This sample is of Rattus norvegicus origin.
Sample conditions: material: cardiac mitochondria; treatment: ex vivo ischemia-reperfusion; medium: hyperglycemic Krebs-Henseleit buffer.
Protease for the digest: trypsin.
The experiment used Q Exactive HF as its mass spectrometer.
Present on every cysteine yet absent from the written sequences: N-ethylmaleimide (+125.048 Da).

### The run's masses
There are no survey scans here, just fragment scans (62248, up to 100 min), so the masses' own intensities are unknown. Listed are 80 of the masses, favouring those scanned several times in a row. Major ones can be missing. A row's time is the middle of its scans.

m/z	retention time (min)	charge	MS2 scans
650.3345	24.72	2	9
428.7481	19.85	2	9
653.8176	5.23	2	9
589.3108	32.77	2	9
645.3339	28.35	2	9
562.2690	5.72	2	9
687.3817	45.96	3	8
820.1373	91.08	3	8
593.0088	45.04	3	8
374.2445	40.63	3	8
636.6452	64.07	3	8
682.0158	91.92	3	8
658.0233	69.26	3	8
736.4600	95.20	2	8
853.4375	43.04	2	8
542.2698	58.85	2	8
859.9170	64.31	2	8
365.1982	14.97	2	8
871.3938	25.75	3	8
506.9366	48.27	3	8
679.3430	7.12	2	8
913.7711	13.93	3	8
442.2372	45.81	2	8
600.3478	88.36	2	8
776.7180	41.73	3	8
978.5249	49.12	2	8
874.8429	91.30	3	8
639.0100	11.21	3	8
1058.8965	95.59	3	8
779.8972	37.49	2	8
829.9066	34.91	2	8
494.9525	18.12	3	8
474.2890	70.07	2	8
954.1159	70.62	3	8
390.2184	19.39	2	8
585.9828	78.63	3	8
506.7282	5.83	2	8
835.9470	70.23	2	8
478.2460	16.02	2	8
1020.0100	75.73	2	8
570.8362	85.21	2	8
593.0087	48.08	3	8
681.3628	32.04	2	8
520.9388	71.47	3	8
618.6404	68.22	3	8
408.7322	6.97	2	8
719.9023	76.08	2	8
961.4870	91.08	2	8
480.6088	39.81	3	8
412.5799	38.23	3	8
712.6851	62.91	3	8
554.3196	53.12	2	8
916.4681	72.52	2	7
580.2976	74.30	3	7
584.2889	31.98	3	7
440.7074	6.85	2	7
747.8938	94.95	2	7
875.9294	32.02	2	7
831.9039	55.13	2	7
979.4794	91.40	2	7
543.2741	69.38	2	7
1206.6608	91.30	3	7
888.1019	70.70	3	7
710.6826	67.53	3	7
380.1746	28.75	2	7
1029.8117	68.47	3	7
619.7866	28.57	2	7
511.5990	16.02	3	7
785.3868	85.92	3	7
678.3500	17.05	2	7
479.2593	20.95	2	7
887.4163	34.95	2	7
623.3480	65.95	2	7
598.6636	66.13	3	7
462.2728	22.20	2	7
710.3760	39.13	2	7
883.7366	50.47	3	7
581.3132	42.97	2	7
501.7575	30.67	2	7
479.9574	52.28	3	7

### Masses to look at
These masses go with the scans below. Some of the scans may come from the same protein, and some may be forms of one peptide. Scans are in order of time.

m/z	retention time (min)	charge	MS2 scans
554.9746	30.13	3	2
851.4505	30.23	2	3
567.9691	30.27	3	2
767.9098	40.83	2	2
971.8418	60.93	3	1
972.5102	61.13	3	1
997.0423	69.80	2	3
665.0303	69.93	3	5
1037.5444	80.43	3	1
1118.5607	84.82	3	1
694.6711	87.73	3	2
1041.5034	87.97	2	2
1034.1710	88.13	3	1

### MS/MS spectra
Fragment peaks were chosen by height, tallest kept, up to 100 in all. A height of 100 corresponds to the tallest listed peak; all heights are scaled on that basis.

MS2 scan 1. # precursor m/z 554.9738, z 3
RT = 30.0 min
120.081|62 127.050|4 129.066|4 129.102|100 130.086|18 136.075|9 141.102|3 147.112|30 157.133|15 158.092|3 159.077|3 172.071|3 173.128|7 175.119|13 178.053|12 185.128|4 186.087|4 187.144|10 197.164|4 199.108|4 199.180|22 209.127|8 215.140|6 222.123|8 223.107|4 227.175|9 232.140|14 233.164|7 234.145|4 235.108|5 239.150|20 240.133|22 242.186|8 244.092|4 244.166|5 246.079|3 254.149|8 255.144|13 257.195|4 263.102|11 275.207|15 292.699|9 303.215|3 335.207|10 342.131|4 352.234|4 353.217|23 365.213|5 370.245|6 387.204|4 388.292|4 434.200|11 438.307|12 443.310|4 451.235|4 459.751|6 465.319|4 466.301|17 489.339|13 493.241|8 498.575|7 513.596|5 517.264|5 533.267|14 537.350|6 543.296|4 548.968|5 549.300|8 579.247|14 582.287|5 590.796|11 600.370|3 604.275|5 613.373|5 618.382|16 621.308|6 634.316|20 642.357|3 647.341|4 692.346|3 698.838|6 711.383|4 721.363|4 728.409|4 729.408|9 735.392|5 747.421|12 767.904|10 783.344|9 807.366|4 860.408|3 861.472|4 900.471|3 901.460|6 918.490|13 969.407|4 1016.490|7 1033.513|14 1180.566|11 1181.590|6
Top hit: QKLIFDGNEETLKK
Chance of being right: 99%
Close rivals: nothing close
Source protein: Carnitine O-palmitoyltransferase 2, mitochondrial (Cpt2, P18886)
What each peak is:
y1-H2O 129.102
b2-H2O(2+) 120.081
y1 147.112
b3-NH3 353.217
int(LI-CO) 199.180
b2-NH3 240.133
b2-H2O 239.150
y1-NH3 130.086
b4-NH3 466.301
y5 618.382
y2 275.207
y9 1033.513
y8 918.490
y4 489.339
y6 747.421
int(FD) 263.102
y10 1180.566
y10(2+) 590.796
int(TL-CO) 187.144
y6-H2O 729.408
int(LI) 227.175
precursor-NH3(3+) 549.300
int(KL) 242.186
b4-H2O(2+) 233.164
y9-NH3 1016.490
int(TL) 215.140
y8-NH3 901.460
y8(2+) 459.751
b3 370.245
y9(2+) 517.264
b5-NH3 613.373
y10-NH3(2+) 582.287
precursor-H2O(3+) 548.968
y6-H2O(2+) 365.213
int(FD-CO) 235.108
b6-NH3 728.409
y8-NH3(2+) 451.235
y7 861.472
y11(2+) 647.341
b3-H2O 352.234
int(NE) 244.092
y3 388.292
y2-H2O 257.195
b4-H2O 465.319
int(GN) 172.071
y8-H2O 900.471
y5-H2O 600.370
Looks chimeric with: RYSGDFGADAQGAMSK, charge 3, m/z 554.25; its peaks: y2 234.145, y5 493.241, b7 783.344, y8 807.366, b9 969.407

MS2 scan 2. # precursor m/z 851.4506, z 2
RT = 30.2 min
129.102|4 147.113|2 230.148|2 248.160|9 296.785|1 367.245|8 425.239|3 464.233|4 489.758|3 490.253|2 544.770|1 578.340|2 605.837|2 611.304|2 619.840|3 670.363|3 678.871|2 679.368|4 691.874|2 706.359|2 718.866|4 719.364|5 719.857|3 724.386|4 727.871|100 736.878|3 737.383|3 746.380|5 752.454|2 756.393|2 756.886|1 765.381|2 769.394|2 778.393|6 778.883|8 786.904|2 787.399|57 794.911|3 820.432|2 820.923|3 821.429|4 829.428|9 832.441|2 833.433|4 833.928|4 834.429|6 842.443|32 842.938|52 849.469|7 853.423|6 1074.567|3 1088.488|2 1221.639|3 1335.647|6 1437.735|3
Top hit: IPRPNRDELFTDTK
Chance of being right: 99%
Close rivals: nothing close
Source protein: Carnitine O-palmitoyltransferase 2, mitochondrial (Cpt2, P18886)
What each peak is:
b12(2+) 727.871
precursor-NH3(2+) 842.938
precursor-H2O(2+) 842.443
y2 248.160
b3 367.245
b7 849.469
y7 853.423
y11 1335.647
b13(2+) 778.393
y12(2+) 746.380
b12-NH3(2+) 719.364
y6 724.386
y4 464.233
b12-H2O(2+) 718.866
y1-H2O 129.102
b11(2+) 670.363
y12-H2O(2+) 737.383
b7(2+) 425.239
b10(2+) 619.840
y13(2+) 794.911
b9-NH3 1074.567
b8(2+) 489.758
b10-NH3 1221.639
y5 611.304
y1 147.113
b13-H2O(2+) 769.394
b7-NH3 832.441
y2-H2O 230.148
b5 578.340

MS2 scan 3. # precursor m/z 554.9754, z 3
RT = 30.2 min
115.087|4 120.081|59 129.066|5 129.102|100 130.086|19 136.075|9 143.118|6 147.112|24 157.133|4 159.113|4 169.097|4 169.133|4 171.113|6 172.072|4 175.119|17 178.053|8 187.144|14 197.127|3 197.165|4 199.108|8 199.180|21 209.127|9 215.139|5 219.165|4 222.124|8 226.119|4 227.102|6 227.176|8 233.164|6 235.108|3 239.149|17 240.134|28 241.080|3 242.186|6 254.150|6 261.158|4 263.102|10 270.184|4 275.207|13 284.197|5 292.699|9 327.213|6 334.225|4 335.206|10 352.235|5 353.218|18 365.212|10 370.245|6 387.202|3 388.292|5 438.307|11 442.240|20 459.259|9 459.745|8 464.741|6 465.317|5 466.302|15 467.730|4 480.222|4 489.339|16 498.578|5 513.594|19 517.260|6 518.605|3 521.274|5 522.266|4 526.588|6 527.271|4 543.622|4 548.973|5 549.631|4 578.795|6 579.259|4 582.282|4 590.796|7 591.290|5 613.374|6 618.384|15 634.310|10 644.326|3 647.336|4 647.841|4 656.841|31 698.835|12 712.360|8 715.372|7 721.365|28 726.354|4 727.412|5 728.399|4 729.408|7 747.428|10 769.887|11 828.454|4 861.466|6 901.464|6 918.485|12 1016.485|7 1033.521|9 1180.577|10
Same precursor as scan 1 and at about the same time. Recurring here: scan 1's y7, y8, y8(2+), y9, y9(2+), y10, y10(2+) and y11(2+).
Top hit: QKLIFDGNEETLKK
Chance of being right: 99%
Close rivals: nothing close
Source protein: Carnitine O-palmitoyltransferase 2, mitochondrial (Cpt2, P18886)
What each peak is:
y1-H2O 129.102
b2-H2O(2+) 120.081
b2-NH3 240.134
y1 147.112
y1-NH3 130.086
b3-NH3 353.218
b2-H2O 239.149
y4 489.339
y5 618.384
b4-NH3 466.302
y2 275.207
y8 918.485
y6 747.428
y6-H2O(2+) 365.212
y10 1180.577
y9 1033.521
y8(2+) 459.745
y6-H2O 729.408
y9-NH3 1016.485
y10(2+) 590.796
y8-NH3 901.464
y7 861.466
b3 370.245
b4-H2O(2+) 233.164
b5-NH3 613.374
y9(2+) 517.260
y3 388.292
b6-H2O 727.412
precursor-H2O(3+) 548.973
b4-H2O 465.317
b3-H2O 352.235
b6-NH3 728.399
y10-NH3(2+) 582.282
y11(2+)+i 647.841
y11(2+) 647.336

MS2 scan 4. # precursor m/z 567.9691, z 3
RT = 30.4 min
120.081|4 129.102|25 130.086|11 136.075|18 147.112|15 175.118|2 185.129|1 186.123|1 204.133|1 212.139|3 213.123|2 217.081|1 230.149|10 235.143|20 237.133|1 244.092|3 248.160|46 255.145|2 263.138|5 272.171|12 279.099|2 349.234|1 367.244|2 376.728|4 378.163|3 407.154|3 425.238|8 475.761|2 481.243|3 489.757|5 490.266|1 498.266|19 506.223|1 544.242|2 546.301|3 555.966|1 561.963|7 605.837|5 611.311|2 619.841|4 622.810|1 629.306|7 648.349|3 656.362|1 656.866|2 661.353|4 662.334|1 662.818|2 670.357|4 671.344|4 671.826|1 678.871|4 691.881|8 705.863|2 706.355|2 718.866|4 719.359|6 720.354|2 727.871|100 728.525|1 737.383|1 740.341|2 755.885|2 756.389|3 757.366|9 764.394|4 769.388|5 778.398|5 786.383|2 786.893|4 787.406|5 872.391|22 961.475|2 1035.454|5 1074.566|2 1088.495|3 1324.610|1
The same neutral mass as scan 2, in a different charge state and at about the same time. The peaks in common include that scan's b7(2+), b8(2+), b10(2+), b11(2+), b12(2+), b13(2+), y1 and y2.
Top hit: IPRPNRDELFTDTK
Chance of being right: 99%
Close rivals: nothing close
Source protein: Carnitine O-palmitoyltransferase 2, mitochondrial (Cpt2, P18886)
What each peak is:
b12(2+) 727.871
y2 248.160
y1-H2O 129.102
y1 147.112
y1-NH3 130.086
y2-H2O 230.149
b7(2+) 425.238
precursor-H2O(3+) 561.963
b12-NH3(2+) 719.359
b13(2+) 778.398
b8(2+) 489.757
b13-H2O(2+) 769.388
b11(2+) 670.357
b11-H2O(2+) 661.353
b10(2+) 619.841
immonium F 120.081
b12-H2O(2+) 718.866
b9(2+) 546.301
b8-NH3(2+) 481.243
b8-NH3 961.475
b3-H2O(2+) 175.118
b9-NH3 1074.566
b3 367.244
int(TD) 217.081
b3-H2O 349.234

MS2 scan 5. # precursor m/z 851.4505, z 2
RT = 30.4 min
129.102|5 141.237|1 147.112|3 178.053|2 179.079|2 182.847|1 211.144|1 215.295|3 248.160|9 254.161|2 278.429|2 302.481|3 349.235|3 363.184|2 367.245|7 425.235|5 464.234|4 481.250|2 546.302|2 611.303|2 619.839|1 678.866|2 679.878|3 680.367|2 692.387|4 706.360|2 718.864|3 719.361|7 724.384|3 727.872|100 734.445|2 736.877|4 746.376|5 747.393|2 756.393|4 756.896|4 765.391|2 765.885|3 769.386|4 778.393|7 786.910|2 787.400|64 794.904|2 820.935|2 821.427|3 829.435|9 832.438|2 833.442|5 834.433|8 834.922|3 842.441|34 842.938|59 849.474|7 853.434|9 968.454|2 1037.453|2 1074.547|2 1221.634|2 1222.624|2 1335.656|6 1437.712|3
Same precursor as scan 2 and at about the same time. Recurring here: that scan's y2, y4, y5, y6, y7, y11, y12(2+) and y13(2+).
Top hit: IPRPNRDELFTDTK
Chance of being right: 99%
Close rivals: nothing close
Source protein: Carnitine O-palmitoyltransferase 2, mitochondrial (Cpt2, P18886)
What each peak is:
b12(2+) 727.872
precursor-NH3(2+) 842.938
precursor-H2O(2+) 842.441
y2 248.160
y7 853.434
b13(2+) 778.393
b12-NH3(2+) 719.361
b7 849.474
b3 367.245
y11 1335.656
y1-H2O 129.102
y12(2+) 746.376
b7(2+) 425.235
b13-H2O(2+) 769.386
y4 464.234
y1 147.112
b12-NH3 1437.712
b12-H2O(2+) 718.864
b3-H2O 349.235
y6 724.384
y13(2+) 794.904
b7-NH3 832.438
y5 611.303
y8 968.454
b8-NH3(2+) 481.250
b9(2+) 546.302
b6 734.445
b10-NH3 1221.634
y3 363.184
int(PR) 254.161
b2 211.144
b10(2+) 619.839

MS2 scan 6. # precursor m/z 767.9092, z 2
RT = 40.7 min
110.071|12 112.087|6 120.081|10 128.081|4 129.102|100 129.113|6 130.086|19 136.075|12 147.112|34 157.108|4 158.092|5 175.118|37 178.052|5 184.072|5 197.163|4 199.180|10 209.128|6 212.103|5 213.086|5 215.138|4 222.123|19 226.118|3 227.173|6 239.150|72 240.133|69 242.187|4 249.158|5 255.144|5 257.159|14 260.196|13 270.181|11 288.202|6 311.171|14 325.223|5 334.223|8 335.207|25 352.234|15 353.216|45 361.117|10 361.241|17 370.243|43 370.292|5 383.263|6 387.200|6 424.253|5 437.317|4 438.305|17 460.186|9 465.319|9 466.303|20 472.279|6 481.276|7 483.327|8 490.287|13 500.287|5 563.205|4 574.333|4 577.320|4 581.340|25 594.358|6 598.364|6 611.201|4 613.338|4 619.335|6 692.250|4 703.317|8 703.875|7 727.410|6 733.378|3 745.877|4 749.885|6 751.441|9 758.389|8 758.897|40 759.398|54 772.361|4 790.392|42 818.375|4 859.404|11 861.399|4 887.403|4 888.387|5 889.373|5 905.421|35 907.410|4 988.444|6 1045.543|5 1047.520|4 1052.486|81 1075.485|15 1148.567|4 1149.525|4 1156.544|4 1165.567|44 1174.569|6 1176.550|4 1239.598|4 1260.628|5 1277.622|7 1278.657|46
Compared with scan 1, this peptide measures about 128.10 Da lighter. Recurring here: scan 1's b3 and y1. Shifted by that mass: that scan's y3 to 260.196 (y2 here), y4 to 361.241 (y3 here), y5 to 490.287 (y4 here), y6 to 619.335 (y5 here), y7 to 733.378 (y6 here).
Top hit: QKLIFDGNEETLK
Chance of being right: 99%
Close rivals: nothing close
Source protein: Carnitine O-palmitoyltransferase 2, mitochondrial (Cpt2, P18886)
What each peak is:
y1-H2O 129.102
y9 1052.486
b2-H2O 239.150
b2-NH3 240.133
precursor-NH3(2+) 759.398
y11 1278.657
b3-NH3 353.216
y10 1165.567
b3 370.243
y7 790.392
precursor-H2O(2+) 758.897
y8 905.421
y1 147.112
b4-NH3 466.303
y1-NH3 130.086
y3 361.241
b3-H2O 352.234
b2 257.159
y4 490.287
y2 260.196
immonium F 120.081
int(LI-CO) 199.180
b4-H2O 465.319
b4 483.327
y12(2+) 703.875
y4-H2O 472.279
b10 1174.569
int(LI) 227.173
y5 619.335
b6-H2O 727.410
y8-NH3 888.387
y11-H2O 1260.628
b9 1045.543
b10-H2O 1156.544
y2-H2O 242.187
y8-H2O 887.403
int(TL) 215.138
y6 733.378

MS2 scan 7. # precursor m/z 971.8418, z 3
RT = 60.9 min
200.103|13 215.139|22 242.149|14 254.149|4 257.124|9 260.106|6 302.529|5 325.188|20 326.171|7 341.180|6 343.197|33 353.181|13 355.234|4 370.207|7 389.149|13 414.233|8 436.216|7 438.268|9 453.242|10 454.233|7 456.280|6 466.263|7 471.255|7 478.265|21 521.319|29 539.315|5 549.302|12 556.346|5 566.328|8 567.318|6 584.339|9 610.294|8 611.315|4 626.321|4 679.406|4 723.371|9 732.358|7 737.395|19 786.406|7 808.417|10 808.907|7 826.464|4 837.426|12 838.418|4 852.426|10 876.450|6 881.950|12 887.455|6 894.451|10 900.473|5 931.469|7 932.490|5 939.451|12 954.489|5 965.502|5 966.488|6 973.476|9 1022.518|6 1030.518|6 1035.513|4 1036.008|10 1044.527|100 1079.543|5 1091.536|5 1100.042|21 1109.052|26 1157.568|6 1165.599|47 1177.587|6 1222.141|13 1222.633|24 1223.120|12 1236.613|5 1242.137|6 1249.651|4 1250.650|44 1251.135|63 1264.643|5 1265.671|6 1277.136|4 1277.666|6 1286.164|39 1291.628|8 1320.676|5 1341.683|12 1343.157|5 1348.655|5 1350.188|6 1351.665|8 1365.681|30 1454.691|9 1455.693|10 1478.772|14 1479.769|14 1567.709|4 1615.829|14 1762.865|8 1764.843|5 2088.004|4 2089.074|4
Top hit: TLQAGLLEPEVFHLNPSKSDTDAFKR
Chance of being right: 99%
Close rivals: nothing close
Source protein: Carnitine O-palmitoyltransferase 2, mitochondrial (Cpt2, P18886)
What each peak is:
y18(2+) 1044.527
y20(2+) 1165.599
y22(2+) 1250.650
y23(2+) 1286.164
b3 343.197
y12 1365.681
y4 521.319
y19(2+) 1109.052
y21(2+)+i 1222.633
b2 215.139
y19-H2O(2+) 1100.042
b3-H2O 325.188
y6 737.395
y13+i 1479.769
y14 1615.829
y13 1478.772
int(LQ) 242.149
y21(2+) 1222.141
int(QA) 200.103
y24-NH3(2+) 1341.683
y8 939.451
y15(2+) 881.950
y7 852.426
b5-H2O 453.242
y18-NH3(2+) 1036.008
y14(2+) 808.417
b6 584.339
int(QAG) 257.124
b6-H2O 566.328
b4 414.233
y15 1762.865
int(PEVFH) 610.294
int(LQAG) 370.207
b3-NH3 326.171
y16(2+) 931.469
b5-NH3 454.233
b5 471.255
b6-NH3 567.318
y22-NH3(2+) 1242.137
y24(2+) 1350.188
y23-NH3(2+) 1277.666
a6 556.346
y12-NH3 1348.655
int(AGLL) 355.234
y11(2+) 626.321
b8 826.464
y23-H2O(2+) 1277.136
b7-H2O 679.406
y18-H2O(2+) 1035.513

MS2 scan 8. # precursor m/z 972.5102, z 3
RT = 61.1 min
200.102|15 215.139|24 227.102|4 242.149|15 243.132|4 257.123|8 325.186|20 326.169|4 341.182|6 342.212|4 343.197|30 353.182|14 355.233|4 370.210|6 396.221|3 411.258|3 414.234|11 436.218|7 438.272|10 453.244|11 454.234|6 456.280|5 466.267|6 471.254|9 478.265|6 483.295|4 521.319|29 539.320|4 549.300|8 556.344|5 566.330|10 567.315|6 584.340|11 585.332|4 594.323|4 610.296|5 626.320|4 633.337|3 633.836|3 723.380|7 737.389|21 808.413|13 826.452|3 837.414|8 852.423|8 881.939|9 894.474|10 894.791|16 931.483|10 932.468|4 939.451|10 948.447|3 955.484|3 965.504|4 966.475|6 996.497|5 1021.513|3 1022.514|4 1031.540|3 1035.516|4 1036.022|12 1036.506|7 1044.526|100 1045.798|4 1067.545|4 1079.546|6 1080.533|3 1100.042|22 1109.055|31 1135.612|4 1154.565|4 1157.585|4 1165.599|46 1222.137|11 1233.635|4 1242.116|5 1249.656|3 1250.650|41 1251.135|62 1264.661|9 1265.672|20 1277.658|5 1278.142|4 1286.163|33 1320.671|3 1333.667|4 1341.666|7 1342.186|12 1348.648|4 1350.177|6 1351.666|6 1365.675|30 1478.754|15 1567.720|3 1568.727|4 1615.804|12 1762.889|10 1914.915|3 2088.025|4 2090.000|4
Top hit: TLQAGLLEPEVFHLNPSKSDTDAFKR at M+2
Chance of being right: 99%
Close rivals: nothing close
Source protein: Carnitine O-palmitoyltransferase 2, mitochondrial (Cpt2, P18886)
What each peak is:
y18(2+) 1044.526
y20(2+) 1165.599
y22(2+) 1250.650
y23(2+) 1286.163
y19(2+) 1109.055
b3 343.197
y12 1365.675
y4 521.319
b2 215.139
y19-H2O(2+) 1100.042
y6 737.389
b3-H2O 325.186
y13 1478.754
int(LQ) 242.149
int(QA) 200.102
y14(2+) 808.413
y18-NH3(2+) 1036.022
y14 1615.804
b6 584.340
b4 414.234
y21(2+) 1222.137
b5-H2O 453.244
y16(2+) 931.483
b6-H2O 566.330
y15 1762.889
y8 939.451
y15(2+) 881.939
b5 471.254
y7 852.423
int(QAG) 257.123
y24-NH3(2+) 1341.666
int(PEVFHL) 723.380
int(LQAG) 370.210
b5-NH3 454.234
y24(2+) 1350.177
b6-NH3 567.315
int(PEVFH) 610.296
y23-NH3(2+) 1277.658
a6 556.344
y22-NH3(2+) 1242.116
b3-NH3 326.169
y18 2088.025
int(EP) 227.102
y12-NH3 1348.648
int(LE) 243.132
y11-H2O 1233.635
y9 1067.545
y11(2+) 626.320
b10-NH3 1035.516
y10 1154.565
int(AGLL) 355.233
b19(2+) 1031.540
b8 826.452
b4-H2O 396.221
b20-NH3(2+) 1080.533

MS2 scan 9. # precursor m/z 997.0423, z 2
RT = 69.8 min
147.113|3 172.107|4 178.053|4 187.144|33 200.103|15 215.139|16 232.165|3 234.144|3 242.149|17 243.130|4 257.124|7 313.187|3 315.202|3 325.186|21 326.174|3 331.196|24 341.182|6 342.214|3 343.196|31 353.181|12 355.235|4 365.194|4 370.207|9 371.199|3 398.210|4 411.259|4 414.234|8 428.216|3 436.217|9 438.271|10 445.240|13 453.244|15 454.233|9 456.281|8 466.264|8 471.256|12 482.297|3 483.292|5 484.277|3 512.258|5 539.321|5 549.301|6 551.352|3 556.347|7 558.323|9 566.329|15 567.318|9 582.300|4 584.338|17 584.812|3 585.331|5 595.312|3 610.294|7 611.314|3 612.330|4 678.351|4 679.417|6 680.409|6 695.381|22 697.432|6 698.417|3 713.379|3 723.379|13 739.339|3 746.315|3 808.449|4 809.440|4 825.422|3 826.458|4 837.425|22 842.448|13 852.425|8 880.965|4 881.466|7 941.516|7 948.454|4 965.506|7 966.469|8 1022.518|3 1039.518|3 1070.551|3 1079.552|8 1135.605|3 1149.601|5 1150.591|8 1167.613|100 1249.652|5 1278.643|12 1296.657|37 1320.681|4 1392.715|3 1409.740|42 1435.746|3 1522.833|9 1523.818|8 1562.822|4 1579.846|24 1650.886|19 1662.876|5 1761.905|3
Relative to scan 7, the neutral mass is about 920.43 Da lighter. The peaks in common include scan 7's b2, b3, b4, b5, b6 and b8. Shifted by that mass: scan 7's y12 to 445.240 (y4 here), y14 to 695.381 (y6 here), y15 to 842.448 (y7 here).
Top hit: TLQAGLLEPEVFHLNPSK
Chance of being right: 99%
Close rivals: nothing close
Source protein: Carnitine O-palmitoyltransferase 2, mitochondrial (Cpt2, P18886)
What each peak is:
y10 1167.613
y12 1409.740
y11 1296.657
a2 187.144
b3 343.196
y3 331.196
y14 1579.846
y6 695.381
b3-H2O 325.186
y15 1650.886
b6 584.338
int(LQ) 242.149
b2 215.139
b6-H2O 566.329
int(QA) 200.103
b5-H2O 453.244
int(PEVFHL) 723.379
y4 445.240
y7 842.448
y11-H2O 1278.643
b5 471.256
b5-NH3 454.233
int(LQAG) 370.207
b6-NH3 567.318
y5 558.323
y13 1522.833
b4 414.234
y10-NH3 1150.591
int(QAG) 257.124
y16-NH3(2+) 881.466
int(PEVFH) 610.294
y8 941.516
a6 556.347
b7-H2O 679.417
y10-H2O 1149.601
b15 1662.876
int(FHLN) 512.258
b8-H2O 808.449
y16-H2O(2+) 880.965
b8-NH3 809.440
int(AGLL) 355.235
b8 826.458
int(QA-CO) 172.107
int(HLN) 365.194
y6-NH3 678.351
y14-NH3 1562.822
y12-NH3 1392.715
y16-NH3 1761.905
b3-NH3 326.174
y4-NH3 428.216
y7-NH3 825.422
y1 147.113
y2 234.144
y9 1070.551
b13 1435.746
y3-H2O 313.187
a3 315.202

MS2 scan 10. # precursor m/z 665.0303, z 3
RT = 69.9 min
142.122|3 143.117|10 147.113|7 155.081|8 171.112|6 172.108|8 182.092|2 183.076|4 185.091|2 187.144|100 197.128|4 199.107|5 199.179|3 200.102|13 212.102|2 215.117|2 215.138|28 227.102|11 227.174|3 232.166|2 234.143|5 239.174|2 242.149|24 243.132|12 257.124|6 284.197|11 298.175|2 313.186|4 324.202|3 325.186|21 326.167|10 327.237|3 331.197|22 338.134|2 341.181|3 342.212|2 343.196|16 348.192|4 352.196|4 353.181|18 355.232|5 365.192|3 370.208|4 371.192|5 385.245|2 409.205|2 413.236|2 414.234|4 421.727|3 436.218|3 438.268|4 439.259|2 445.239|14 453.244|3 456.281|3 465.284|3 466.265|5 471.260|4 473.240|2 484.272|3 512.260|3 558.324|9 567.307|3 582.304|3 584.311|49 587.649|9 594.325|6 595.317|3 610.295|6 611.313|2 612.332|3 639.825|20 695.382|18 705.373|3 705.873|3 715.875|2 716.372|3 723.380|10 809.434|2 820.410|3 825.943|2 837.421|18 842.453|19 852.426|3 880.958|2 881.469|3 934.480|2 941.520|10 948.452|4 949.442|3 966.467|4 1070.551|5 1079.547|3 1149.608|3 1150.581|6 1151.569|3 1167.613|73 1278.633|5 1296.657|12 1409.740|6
The same neutral mass as scan 9, at another charge and at about the same time. Shared peaks include that scan's y4, y5, y6, y7, y8, y10, y11 and y12.
Top hit: TLQAGLLEPEVFHLNPSK
Chance of being right: 99%
Close rivals: nothing close
Source protein: Carnitine O-palmitoyltransferase 2, mitochondrial (Cpt2, P18886)
What each peak is:
a2 187.144
y10 1167.613
y10(2+) 584.311
b2 215.138
int(LQ) 242.149
y3 331.197
b3-H2O 325.186
y11-H2O(2+) 639.825
y7 842.453
y6 695.382
b3 343.196
y4 445.239
int(QA) 200.102
y11 1296.657
int(LE) 243.132
int(EP) 227.102
int(GLL) 284.197
y8 941.520
int(PEVFHL) 723.380
b3-NH3 326.167
int(GL-CO) 143.117
y5 558.324
int(QA-CO) 172.108
y1 147.113
y12 1409.740
int(GL) 171.112
int(PEVFH) 610.295
y10-NH3 1150.581
int(QAG) 257.124
int(AGLL) 355.232
y2 234.143
int(EP-CO) 199.107
b5 471.260
y3-H2O 313.186
int(LQAG) 370.208
y6(2+) 348.192
b2-H2O 197.128
b4 414.234
int(LL) 227.174
int(LL-CO) 199.179
y12(2+)+i 705.873
int(FHLN) 512.260
y10-H2O 1149.608
b6-NH3 567.307
int(HLN) 365.192
y7(2+) 421.727
y12(2+) 705.373
b5-H2O 453.244
int(NP) 212.102
int(GLLE) 413.236
int(PEVF) 473.240
b8-NH3 809.434
y15(2+) 825.943
int(PS) 185.091

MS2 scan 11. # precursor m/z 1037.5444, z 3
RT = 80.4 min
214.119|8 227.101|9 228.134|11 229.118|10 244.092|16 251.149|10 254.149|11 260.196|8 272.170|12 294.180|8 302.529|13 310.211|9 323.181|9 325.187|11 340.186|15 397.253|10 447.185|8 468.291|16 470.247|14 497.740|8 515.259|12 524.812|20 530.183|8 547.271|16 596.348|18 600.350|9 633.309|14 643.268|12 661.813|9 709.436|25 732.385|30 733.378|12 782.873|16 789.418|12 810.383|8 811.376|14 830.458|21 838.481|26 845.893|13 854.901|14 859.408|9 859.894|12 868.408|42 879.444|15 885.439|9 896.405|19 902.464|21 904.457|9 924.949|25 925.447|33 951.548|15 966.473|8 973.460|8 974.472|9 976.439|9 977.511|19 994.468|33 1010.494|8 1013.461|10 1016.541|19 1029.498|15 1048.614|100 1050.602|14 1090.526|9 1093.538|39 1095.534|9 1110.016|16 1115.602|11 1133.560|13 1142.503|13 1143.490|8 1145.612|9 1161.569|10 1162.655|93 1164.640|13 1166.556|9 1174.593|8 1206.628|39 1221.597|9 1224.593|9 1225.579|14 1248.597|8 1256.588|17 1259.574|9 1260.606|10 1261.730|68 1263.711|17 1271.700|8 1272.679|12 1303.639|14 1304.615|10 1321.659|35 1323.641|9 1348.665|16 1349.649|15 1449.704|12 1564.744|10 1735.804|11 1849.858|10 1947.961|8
Top hit: KGHFYVFDVLDQDGNIVNPLEIQAHLK at M+1
Chance of being right: 99%
Close rivals: nothing close
Source protein: Carnitine O-palmitoyltransferase 2, mitochondrial (Cpt2, P18886)
What each peak is:
y9 1048.614
y10 1162.655
y11 1261.730
b15(2+) 868.408
b10 1206.628
b9 1093.538
b11 1321.659
b8 994.468
b16(2+)+i 925.447
b6 732.385
y7 838.481
y6 709.436
b16(2+) 924.949
y9(2+) 524.812
y5 596.348
y4 468.291
int(DQ) 244.092
b24-NH3(2+) 1348.665
b13(2+) 782.873
b9(2+) 547.271
b7 879.444
int(PLE) 340.186
y8 951.548
b5 633.309
b14(2+) 811.376
b11-H2O 1303.639
b4 470.247
b12 1449.704
b15-NH3(2+) 859.894
b15 1735.804
int(NPL) 325.187
int(NI) 228.134
int(HL) 251.149
b13 1564.744
int(LD) 229.118
y3 397.253
b11-NH3 1304.615
y10-NH3 1145.612
b3 323.181
b17(2+) 974.472
b15-H2O(2+) 859.408
b17 1947.961
b8(2+) 497.740
y2 260.196
int(VN) 214.119

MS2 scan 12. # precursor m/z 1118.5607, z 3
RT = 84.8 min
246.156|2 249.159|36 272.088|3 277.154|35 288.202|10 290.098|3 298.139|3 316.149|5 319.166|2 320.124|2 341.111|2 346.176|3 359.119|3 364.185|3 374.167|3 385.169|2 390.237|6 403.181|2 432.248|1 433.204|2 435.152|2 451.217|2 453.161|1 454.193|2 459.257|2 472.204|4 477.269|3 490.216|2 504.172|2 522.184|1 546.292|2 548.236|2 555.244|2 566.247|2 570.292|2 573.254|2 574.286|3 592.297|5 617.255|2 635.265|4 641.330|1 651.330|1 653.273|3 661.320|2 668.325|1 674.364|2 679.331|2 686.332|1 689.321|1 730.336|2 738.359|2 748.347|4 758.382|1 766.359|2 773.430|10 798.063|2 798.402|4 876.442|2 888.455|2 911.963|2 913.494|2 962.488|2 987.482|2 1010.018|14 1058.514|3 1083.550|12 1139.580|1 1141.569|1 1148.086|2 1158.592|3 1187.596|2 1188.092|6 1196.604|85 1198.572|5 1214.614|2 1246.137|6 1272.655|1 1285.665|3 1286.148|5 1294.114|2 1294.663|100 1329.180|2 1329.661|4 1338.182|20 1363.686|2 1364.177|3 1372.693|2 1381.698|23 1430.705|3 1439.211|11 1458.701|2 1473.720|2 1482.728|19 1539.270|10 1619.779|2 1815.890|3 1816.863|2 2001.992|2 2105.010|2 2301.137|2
Top hit: YILSDSSPVPEFPVAYLTSENRDVWAELR
Chance of being right: 99%
Close rivals: nothing close
Source protein: Carnitine O-palmitoyltransferase 2, mitochondrial (Cpt2, P18886)
What each peak is:
y22(2+) 1294.663
y20(2+) 1196.604
a2 249.159
b2 277.154
y24(2+) 1381.698
y23(2+) 1338.182
y26(2+) 1482.728
y17(2+) 1010.018
y18(2+) 1083.550
y25(2+) 1439.211
y6 773.430
y2 288.202
y27(2+) 1539.270
b3 390.237
y21(2+) 1246.137
y20-NH3(2+) 1188.092
int(LSD) 316.149
b5 592.297
y22-NH3(2+) 1286.148
y23-NH3(2+) 1329.661
b7-H2O 748.347
b5-H2O 574.286
int(LSD-H2O) 298.139
y9 1158.592
y25-NH3(2+) 1430.705
b4 477.269
int(SDS-H2O) 272.088
y22-H2O(2+) 1285.665
int(SDS) 290.098
y17-NH3 2001.992
y19(2+) 1148.086
b6-H2O 661.320
b7 766.359
b4-H2O 459.257
int(LSDS) 403.181
y12(2+) 738.359
y26-H2O(2+) 1473.720
b9 962.488
y15(2+) 911.963
y12-NH3 1458.701
y23-H2O(2+) 1329.180
b6 679.331
y20-H2O(2+) 1187.596
int(PVPEF) 570.292
y14(2+) 876.442
y7 888.455
y5 674.364
y24-H2O(2+) 1372.693
int(PEFPVA) 641.330
y9-NH3 1141.569
y19-NH3(2+) 1139.580

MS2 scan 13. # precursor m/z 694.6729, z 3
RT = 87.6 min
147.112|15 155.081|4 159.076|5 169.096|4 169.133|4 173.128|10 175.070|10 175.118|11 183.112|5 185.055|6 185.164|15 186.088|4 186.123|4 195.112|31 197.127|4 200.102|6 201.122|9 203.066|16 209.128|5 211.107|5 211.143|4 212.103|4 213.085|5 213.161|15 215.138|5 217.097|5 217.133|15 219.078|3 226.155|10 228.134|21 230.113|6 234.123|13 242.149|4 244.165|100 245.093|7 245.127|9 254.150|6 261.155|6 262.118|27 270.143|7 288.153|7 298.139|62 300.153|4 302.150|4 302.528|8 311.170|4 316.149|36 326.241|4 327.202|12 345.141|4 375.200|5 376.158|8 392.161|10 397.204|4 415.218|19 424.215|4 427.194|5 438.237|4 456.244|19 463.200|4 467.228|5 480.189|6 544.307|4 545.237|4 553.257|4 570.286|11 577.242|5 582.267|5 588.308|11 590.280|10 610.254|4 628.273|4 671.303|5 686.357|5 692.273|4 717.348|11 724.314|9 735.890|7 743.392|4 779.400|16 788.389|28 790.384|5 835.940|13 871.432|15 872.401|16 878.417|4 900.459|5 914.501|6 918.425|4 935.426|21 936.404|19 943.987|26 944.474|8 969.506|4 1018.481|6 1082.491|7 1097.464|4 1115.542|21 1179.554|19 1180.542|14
Top hit: DSIVLNFNPFM[+15.9949]AFNPDPK
Chance of being right: 99%
Close rivals: nothing close
Source protein: Carnitine O-palmitoyltransferase 2, mitochondrial (Cpt2, P18886)
What each peak is:
y2 244.165
b3-H2O 298.139
b3 316.149
y7 788.389
y10-CH4SO 1115.542
y8 935.426
y10 1179.554
y4 456.244
b4 415.218
b2 203.066
y1 147.112
y8-CH4SO 871.432
int(VLN) 327.202
y6 717.348
y5 570.286
int(PFM[+15.9949]) 392.161
a2 175.070
y10(2+) 590.280
y2-H2O 226.155
int(PFM[+15.9949]AFN) 724.314
int(NFN) 376.158
a3 288.153
y9 1082.491
int(M[+15.9949]AFN) 480.189
b2-H2O 185.055
int(LNF) 375.200
b4-H2O 397.204
y5-NH3 553.257
int(PFM[+15.9949]A) 463.200
y4-H2O 438.237
int(IVL) 326.241

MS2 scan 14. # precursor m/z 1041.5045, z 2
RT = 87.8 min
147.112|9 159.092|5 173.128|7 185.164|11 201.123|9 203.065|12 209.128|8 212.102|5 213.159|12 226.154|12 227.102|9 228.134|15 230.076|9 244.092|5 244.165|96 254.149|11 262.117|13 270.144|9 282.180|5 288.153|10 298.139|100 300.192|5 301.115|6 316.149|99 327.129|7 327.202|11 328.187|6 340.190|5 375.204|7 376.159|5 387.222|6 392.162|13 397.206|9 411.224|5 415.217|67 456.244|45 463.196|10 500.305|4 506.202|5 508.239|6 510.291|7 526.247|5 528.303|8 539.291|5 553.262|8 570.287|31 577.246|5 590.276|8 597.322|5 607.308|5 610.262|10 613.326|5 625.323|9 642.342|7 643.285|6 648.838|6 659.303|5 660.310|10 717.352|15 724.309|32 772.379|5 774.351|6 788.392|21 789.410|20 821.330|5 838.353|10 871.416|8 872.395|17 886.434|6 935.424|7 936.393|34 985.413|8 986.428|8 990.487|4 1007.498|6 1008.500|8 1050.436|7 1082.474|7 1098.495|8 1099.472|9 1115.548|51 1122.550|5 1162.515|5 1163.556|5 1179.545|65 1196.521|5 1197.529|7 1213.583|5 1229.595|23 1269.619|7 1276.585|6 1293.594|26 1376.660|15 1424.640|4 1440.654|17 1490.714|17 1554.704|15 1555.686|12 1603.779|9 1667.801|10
The same neutral mass as scan 13, at another charge and at about the same time. Recurring here: scan 13's y2, y4, y5, y6, y7, y8, y10 and y10(2+).
Top hit: DSIVLNFNPFM[+15.9949]AFNPDPK
Chance of being right: 99%
Close rivals: nothing close
Source protein: Carnitine O-palmitoyltransferase 2, mitochondrial (Cpt2, P18886)
What each peak is:
b3-H2O 298.139
b3 316.149
y2 244.165
b4 415.217
y10 1179.545
y10-CH4SO 1115.548
y4 456.244
int(PFM[+15.9949]AFN) 724.309
y5 570.287
y11 1293.594
y11-CH4SO 1229.595
y7 788.392
b7 789.410
y12 1440.654
y13 1554.704
y12-CH4SO 1376.660
y6 717.352
int(LN) 228.134
int(NF) 262.117
int(PFM[+15.9949]) 392.162
y2-H2O 226.154
int(IV) 213.159
b2 203.065
int(IV-CO) 185.164
int(VLN) 327.202
a3 288.153
int(PFM[+15.9949]A) 463.196
b4-H2O 397.206
b6-NH3 625.323
int(SI) 201.123
y14-CH4SO 1603.779
y1 147.112
b5 528.303
y5-NH3 553.262
y10(2+) 590.276
y8 935.424
b5-H2O 510.291
int(SI-CO) 173.128
int(LNF) 375.204
int(NPD) 327.129
b6 642.342
b8-NH3 886.434
a4 387.222
int(SIV-H2O) 282.180
b7-NH3 772.379
int(NP) 212.102
int(SIV) 300.192
y10-NH3 1162.515
int(NFN) 376.159
int(NPFM[+15.9949]) 506.202
a5 500.305

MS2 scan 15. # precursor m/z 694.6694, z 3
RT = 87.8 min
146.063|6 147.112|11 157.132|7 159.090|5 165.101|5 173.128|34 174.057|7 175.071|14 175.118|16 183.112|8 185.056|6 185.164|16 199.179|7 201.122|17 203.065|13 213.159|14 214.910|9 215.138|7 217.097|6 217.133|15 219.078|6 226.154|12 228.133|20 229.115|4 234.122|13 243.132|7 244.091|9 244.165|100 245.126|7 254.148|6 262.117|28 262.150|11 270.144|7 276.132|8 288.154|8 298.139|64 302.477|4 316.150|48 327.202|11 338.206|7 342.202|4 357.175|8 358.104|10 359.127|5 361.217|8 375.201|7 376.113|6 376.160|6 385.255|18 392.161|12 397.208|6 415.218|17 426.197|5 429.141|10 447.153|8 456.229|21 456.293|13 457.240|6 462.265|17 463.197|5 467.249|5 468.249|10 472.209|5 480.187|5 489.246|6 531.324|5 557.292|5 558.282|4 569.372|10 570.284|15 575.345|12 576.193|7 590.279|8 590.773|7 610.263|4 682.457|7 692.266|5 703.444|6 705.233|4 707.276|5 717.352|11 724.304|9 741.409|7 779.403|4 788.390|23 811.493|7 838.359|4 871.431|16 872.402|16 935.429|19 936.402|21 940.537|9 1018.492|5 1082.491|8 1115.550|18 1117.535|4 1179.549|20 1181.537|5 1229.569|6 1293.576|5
The same neutral mass as scan 14, at another charge and at about the same time. Recurring here: scan 14's y2, y5, y6, y7, y8, y10, y10(2+) and y11.
Top hit: DSIVLNFNPFM[+15.9949]AFNPDPK
Chance of being right: 99%
Close rivals: nothing close
Source protein: Carnitine O-palmitoyltransferase 2, mitochondrial (Cpt2, P18886)
What each peak is:
y2 244.165
b3-H2O 298.139
b3 316.150
y7 788.390
y10 1179.549
y8 935.429
y10-CH4SO 1115.550
b4 415.218
y8-CH4SO 871.431
y5 570.284
a2 175.071
b2 203.065
y2-H2O 226.154
int(PFM[+15.9949]) 392.161
y1 147.112
y6 717.352
int(VLN) 327.202
int(PFM[+15.9949]AFN) 724.304
y9 1082.491
y10(2+) 590.279
a3 288.154
int(LNF) 375.201
int(NFN) 376.160
b4-H2O 397.208
b2-H2O 185.056
int(LNFN) 489.246
int(PFM[+15.9949]A) 463.197
y9-CH4SO 1018.492
int(M[+15.9949]AFN) 480.187
y11 1293.576
int(PFM[+15.9949]AF) 610.263

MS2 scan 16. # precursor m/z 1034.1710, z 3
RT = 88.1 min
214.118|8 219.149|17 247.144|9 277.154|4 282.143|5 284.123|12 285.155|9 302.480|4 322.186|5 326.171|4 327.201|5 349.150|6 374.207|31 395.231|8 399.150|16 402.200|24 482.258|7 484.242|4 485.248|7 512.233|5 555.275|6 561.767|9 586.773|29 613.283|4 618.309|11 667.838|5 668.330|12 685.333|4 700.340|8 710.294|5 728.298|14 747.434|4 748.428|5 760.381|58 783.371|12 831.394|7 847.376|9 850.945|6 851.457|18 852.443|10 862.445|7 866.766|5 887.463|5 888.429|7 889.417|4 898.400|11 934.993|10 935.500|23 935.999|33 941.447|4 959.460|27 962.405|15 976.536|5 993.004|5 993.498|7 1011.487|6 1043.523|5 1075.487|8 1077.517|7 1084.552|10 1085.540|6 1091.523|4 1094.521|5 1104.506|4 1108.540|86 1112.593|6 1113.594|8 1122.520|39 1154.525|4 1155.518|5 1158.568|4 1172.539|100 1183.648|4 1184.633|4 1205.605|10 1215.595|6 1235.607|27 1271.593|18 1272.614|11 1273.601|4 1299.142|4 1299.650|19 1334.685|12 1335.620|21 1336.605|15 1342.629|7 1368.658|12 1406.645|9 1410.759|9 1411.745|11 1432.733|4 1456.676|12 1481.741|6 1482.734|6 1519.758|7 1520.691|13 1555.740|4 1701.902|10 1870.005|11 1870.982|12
Top hit: FVPPSLSWYGAYLVNAYPLDM[+15.9949]SQYFR
Chance of being right: 99%
Close rivals: nothing close
Source protein: Carnitine O-palmitoyltransferase 2, mitochondrial (Cpt2, P18886)
What each peak is:
y9 1172.539
y9-CH4SO 1108.540
int(YPL) 374.207
y9(2+) 586.773
y10 1335.620
a2 219.149
y7 962.405
y12 1520.691
y12-CH4SO 1456.676
b12 1368.658
y7-CH4SO 898.400
b11 1205.605
b2 247.144
y6 847.376
int(VNA) 285.155
y11 1406.645
y8 1075.487
y5 700.340
int(PPSL) 395.231
int(PPSLS) 482.258
y3 485.248
y8-CH4SO 1011.487
b13+i 1482.734
b13 1481.741
int(NAY) 349.150
int(PPS) 282.143
int(LVN) 327.201
y9-NH3 1155.518
y2 322.186
int(PLD) 326.171
y9-H2O 1154.525

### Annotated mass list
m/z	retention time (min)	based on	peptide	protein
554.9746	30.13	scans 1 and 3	QKLIFDGNEETLKK	Cpt2
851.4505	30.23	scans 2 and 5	IPRPNRDELFTDTK	Cpt2
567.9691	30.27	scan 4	IPRPNRDELFTDTK	Cpt2
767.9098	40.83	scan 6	QKLIFDGNEETLK	Cpt2
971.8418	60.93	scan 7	TLQAGLLEPEVFHLNPSKSDTDAFKR	Cpt2
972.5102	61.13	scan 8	TLQAGLLEPEVFHLNPSKSDTDAFKR at M+2	Cpt2
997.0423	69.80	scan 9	TLQAGLLEPEVFHLNPSK	Cpt2
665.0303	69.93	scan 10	TLQAGLLEPEVFHLNPSK	Cpt2
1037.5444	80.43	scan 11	KGHFYVFDVLDQDGNIVNPLEIQAHLK at M+1	Cpt2
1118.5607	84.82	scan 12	YILSDSSPVPEFPVAYLTSENRDVWAELR	Cpt2
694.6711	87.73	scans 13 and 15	DSIVLNFNPFM[+15.9949]AFNPDPK	Cpt2
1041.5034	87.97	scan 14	DSIVLNFNPFM[+15.9949]AFNPDPK	Cpt2
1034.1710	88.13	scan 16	FVPPSLSWYGAYLVNAYPLDM[+15.9949]SQYFR	Cpt2

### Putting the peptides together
- Scans 1, 2, 3, 4, 5, 6, 7, 8, 9, 10, 11, 12, 13, 14, 15 and 16: 9 peptides of Carnitine O-palmitoyltransferase 2, mitochondrial (Cpt2, P18886). These scans cover residues 125-142, 165-190, 194-219, 226-239 and 248-317 of its 658 residues.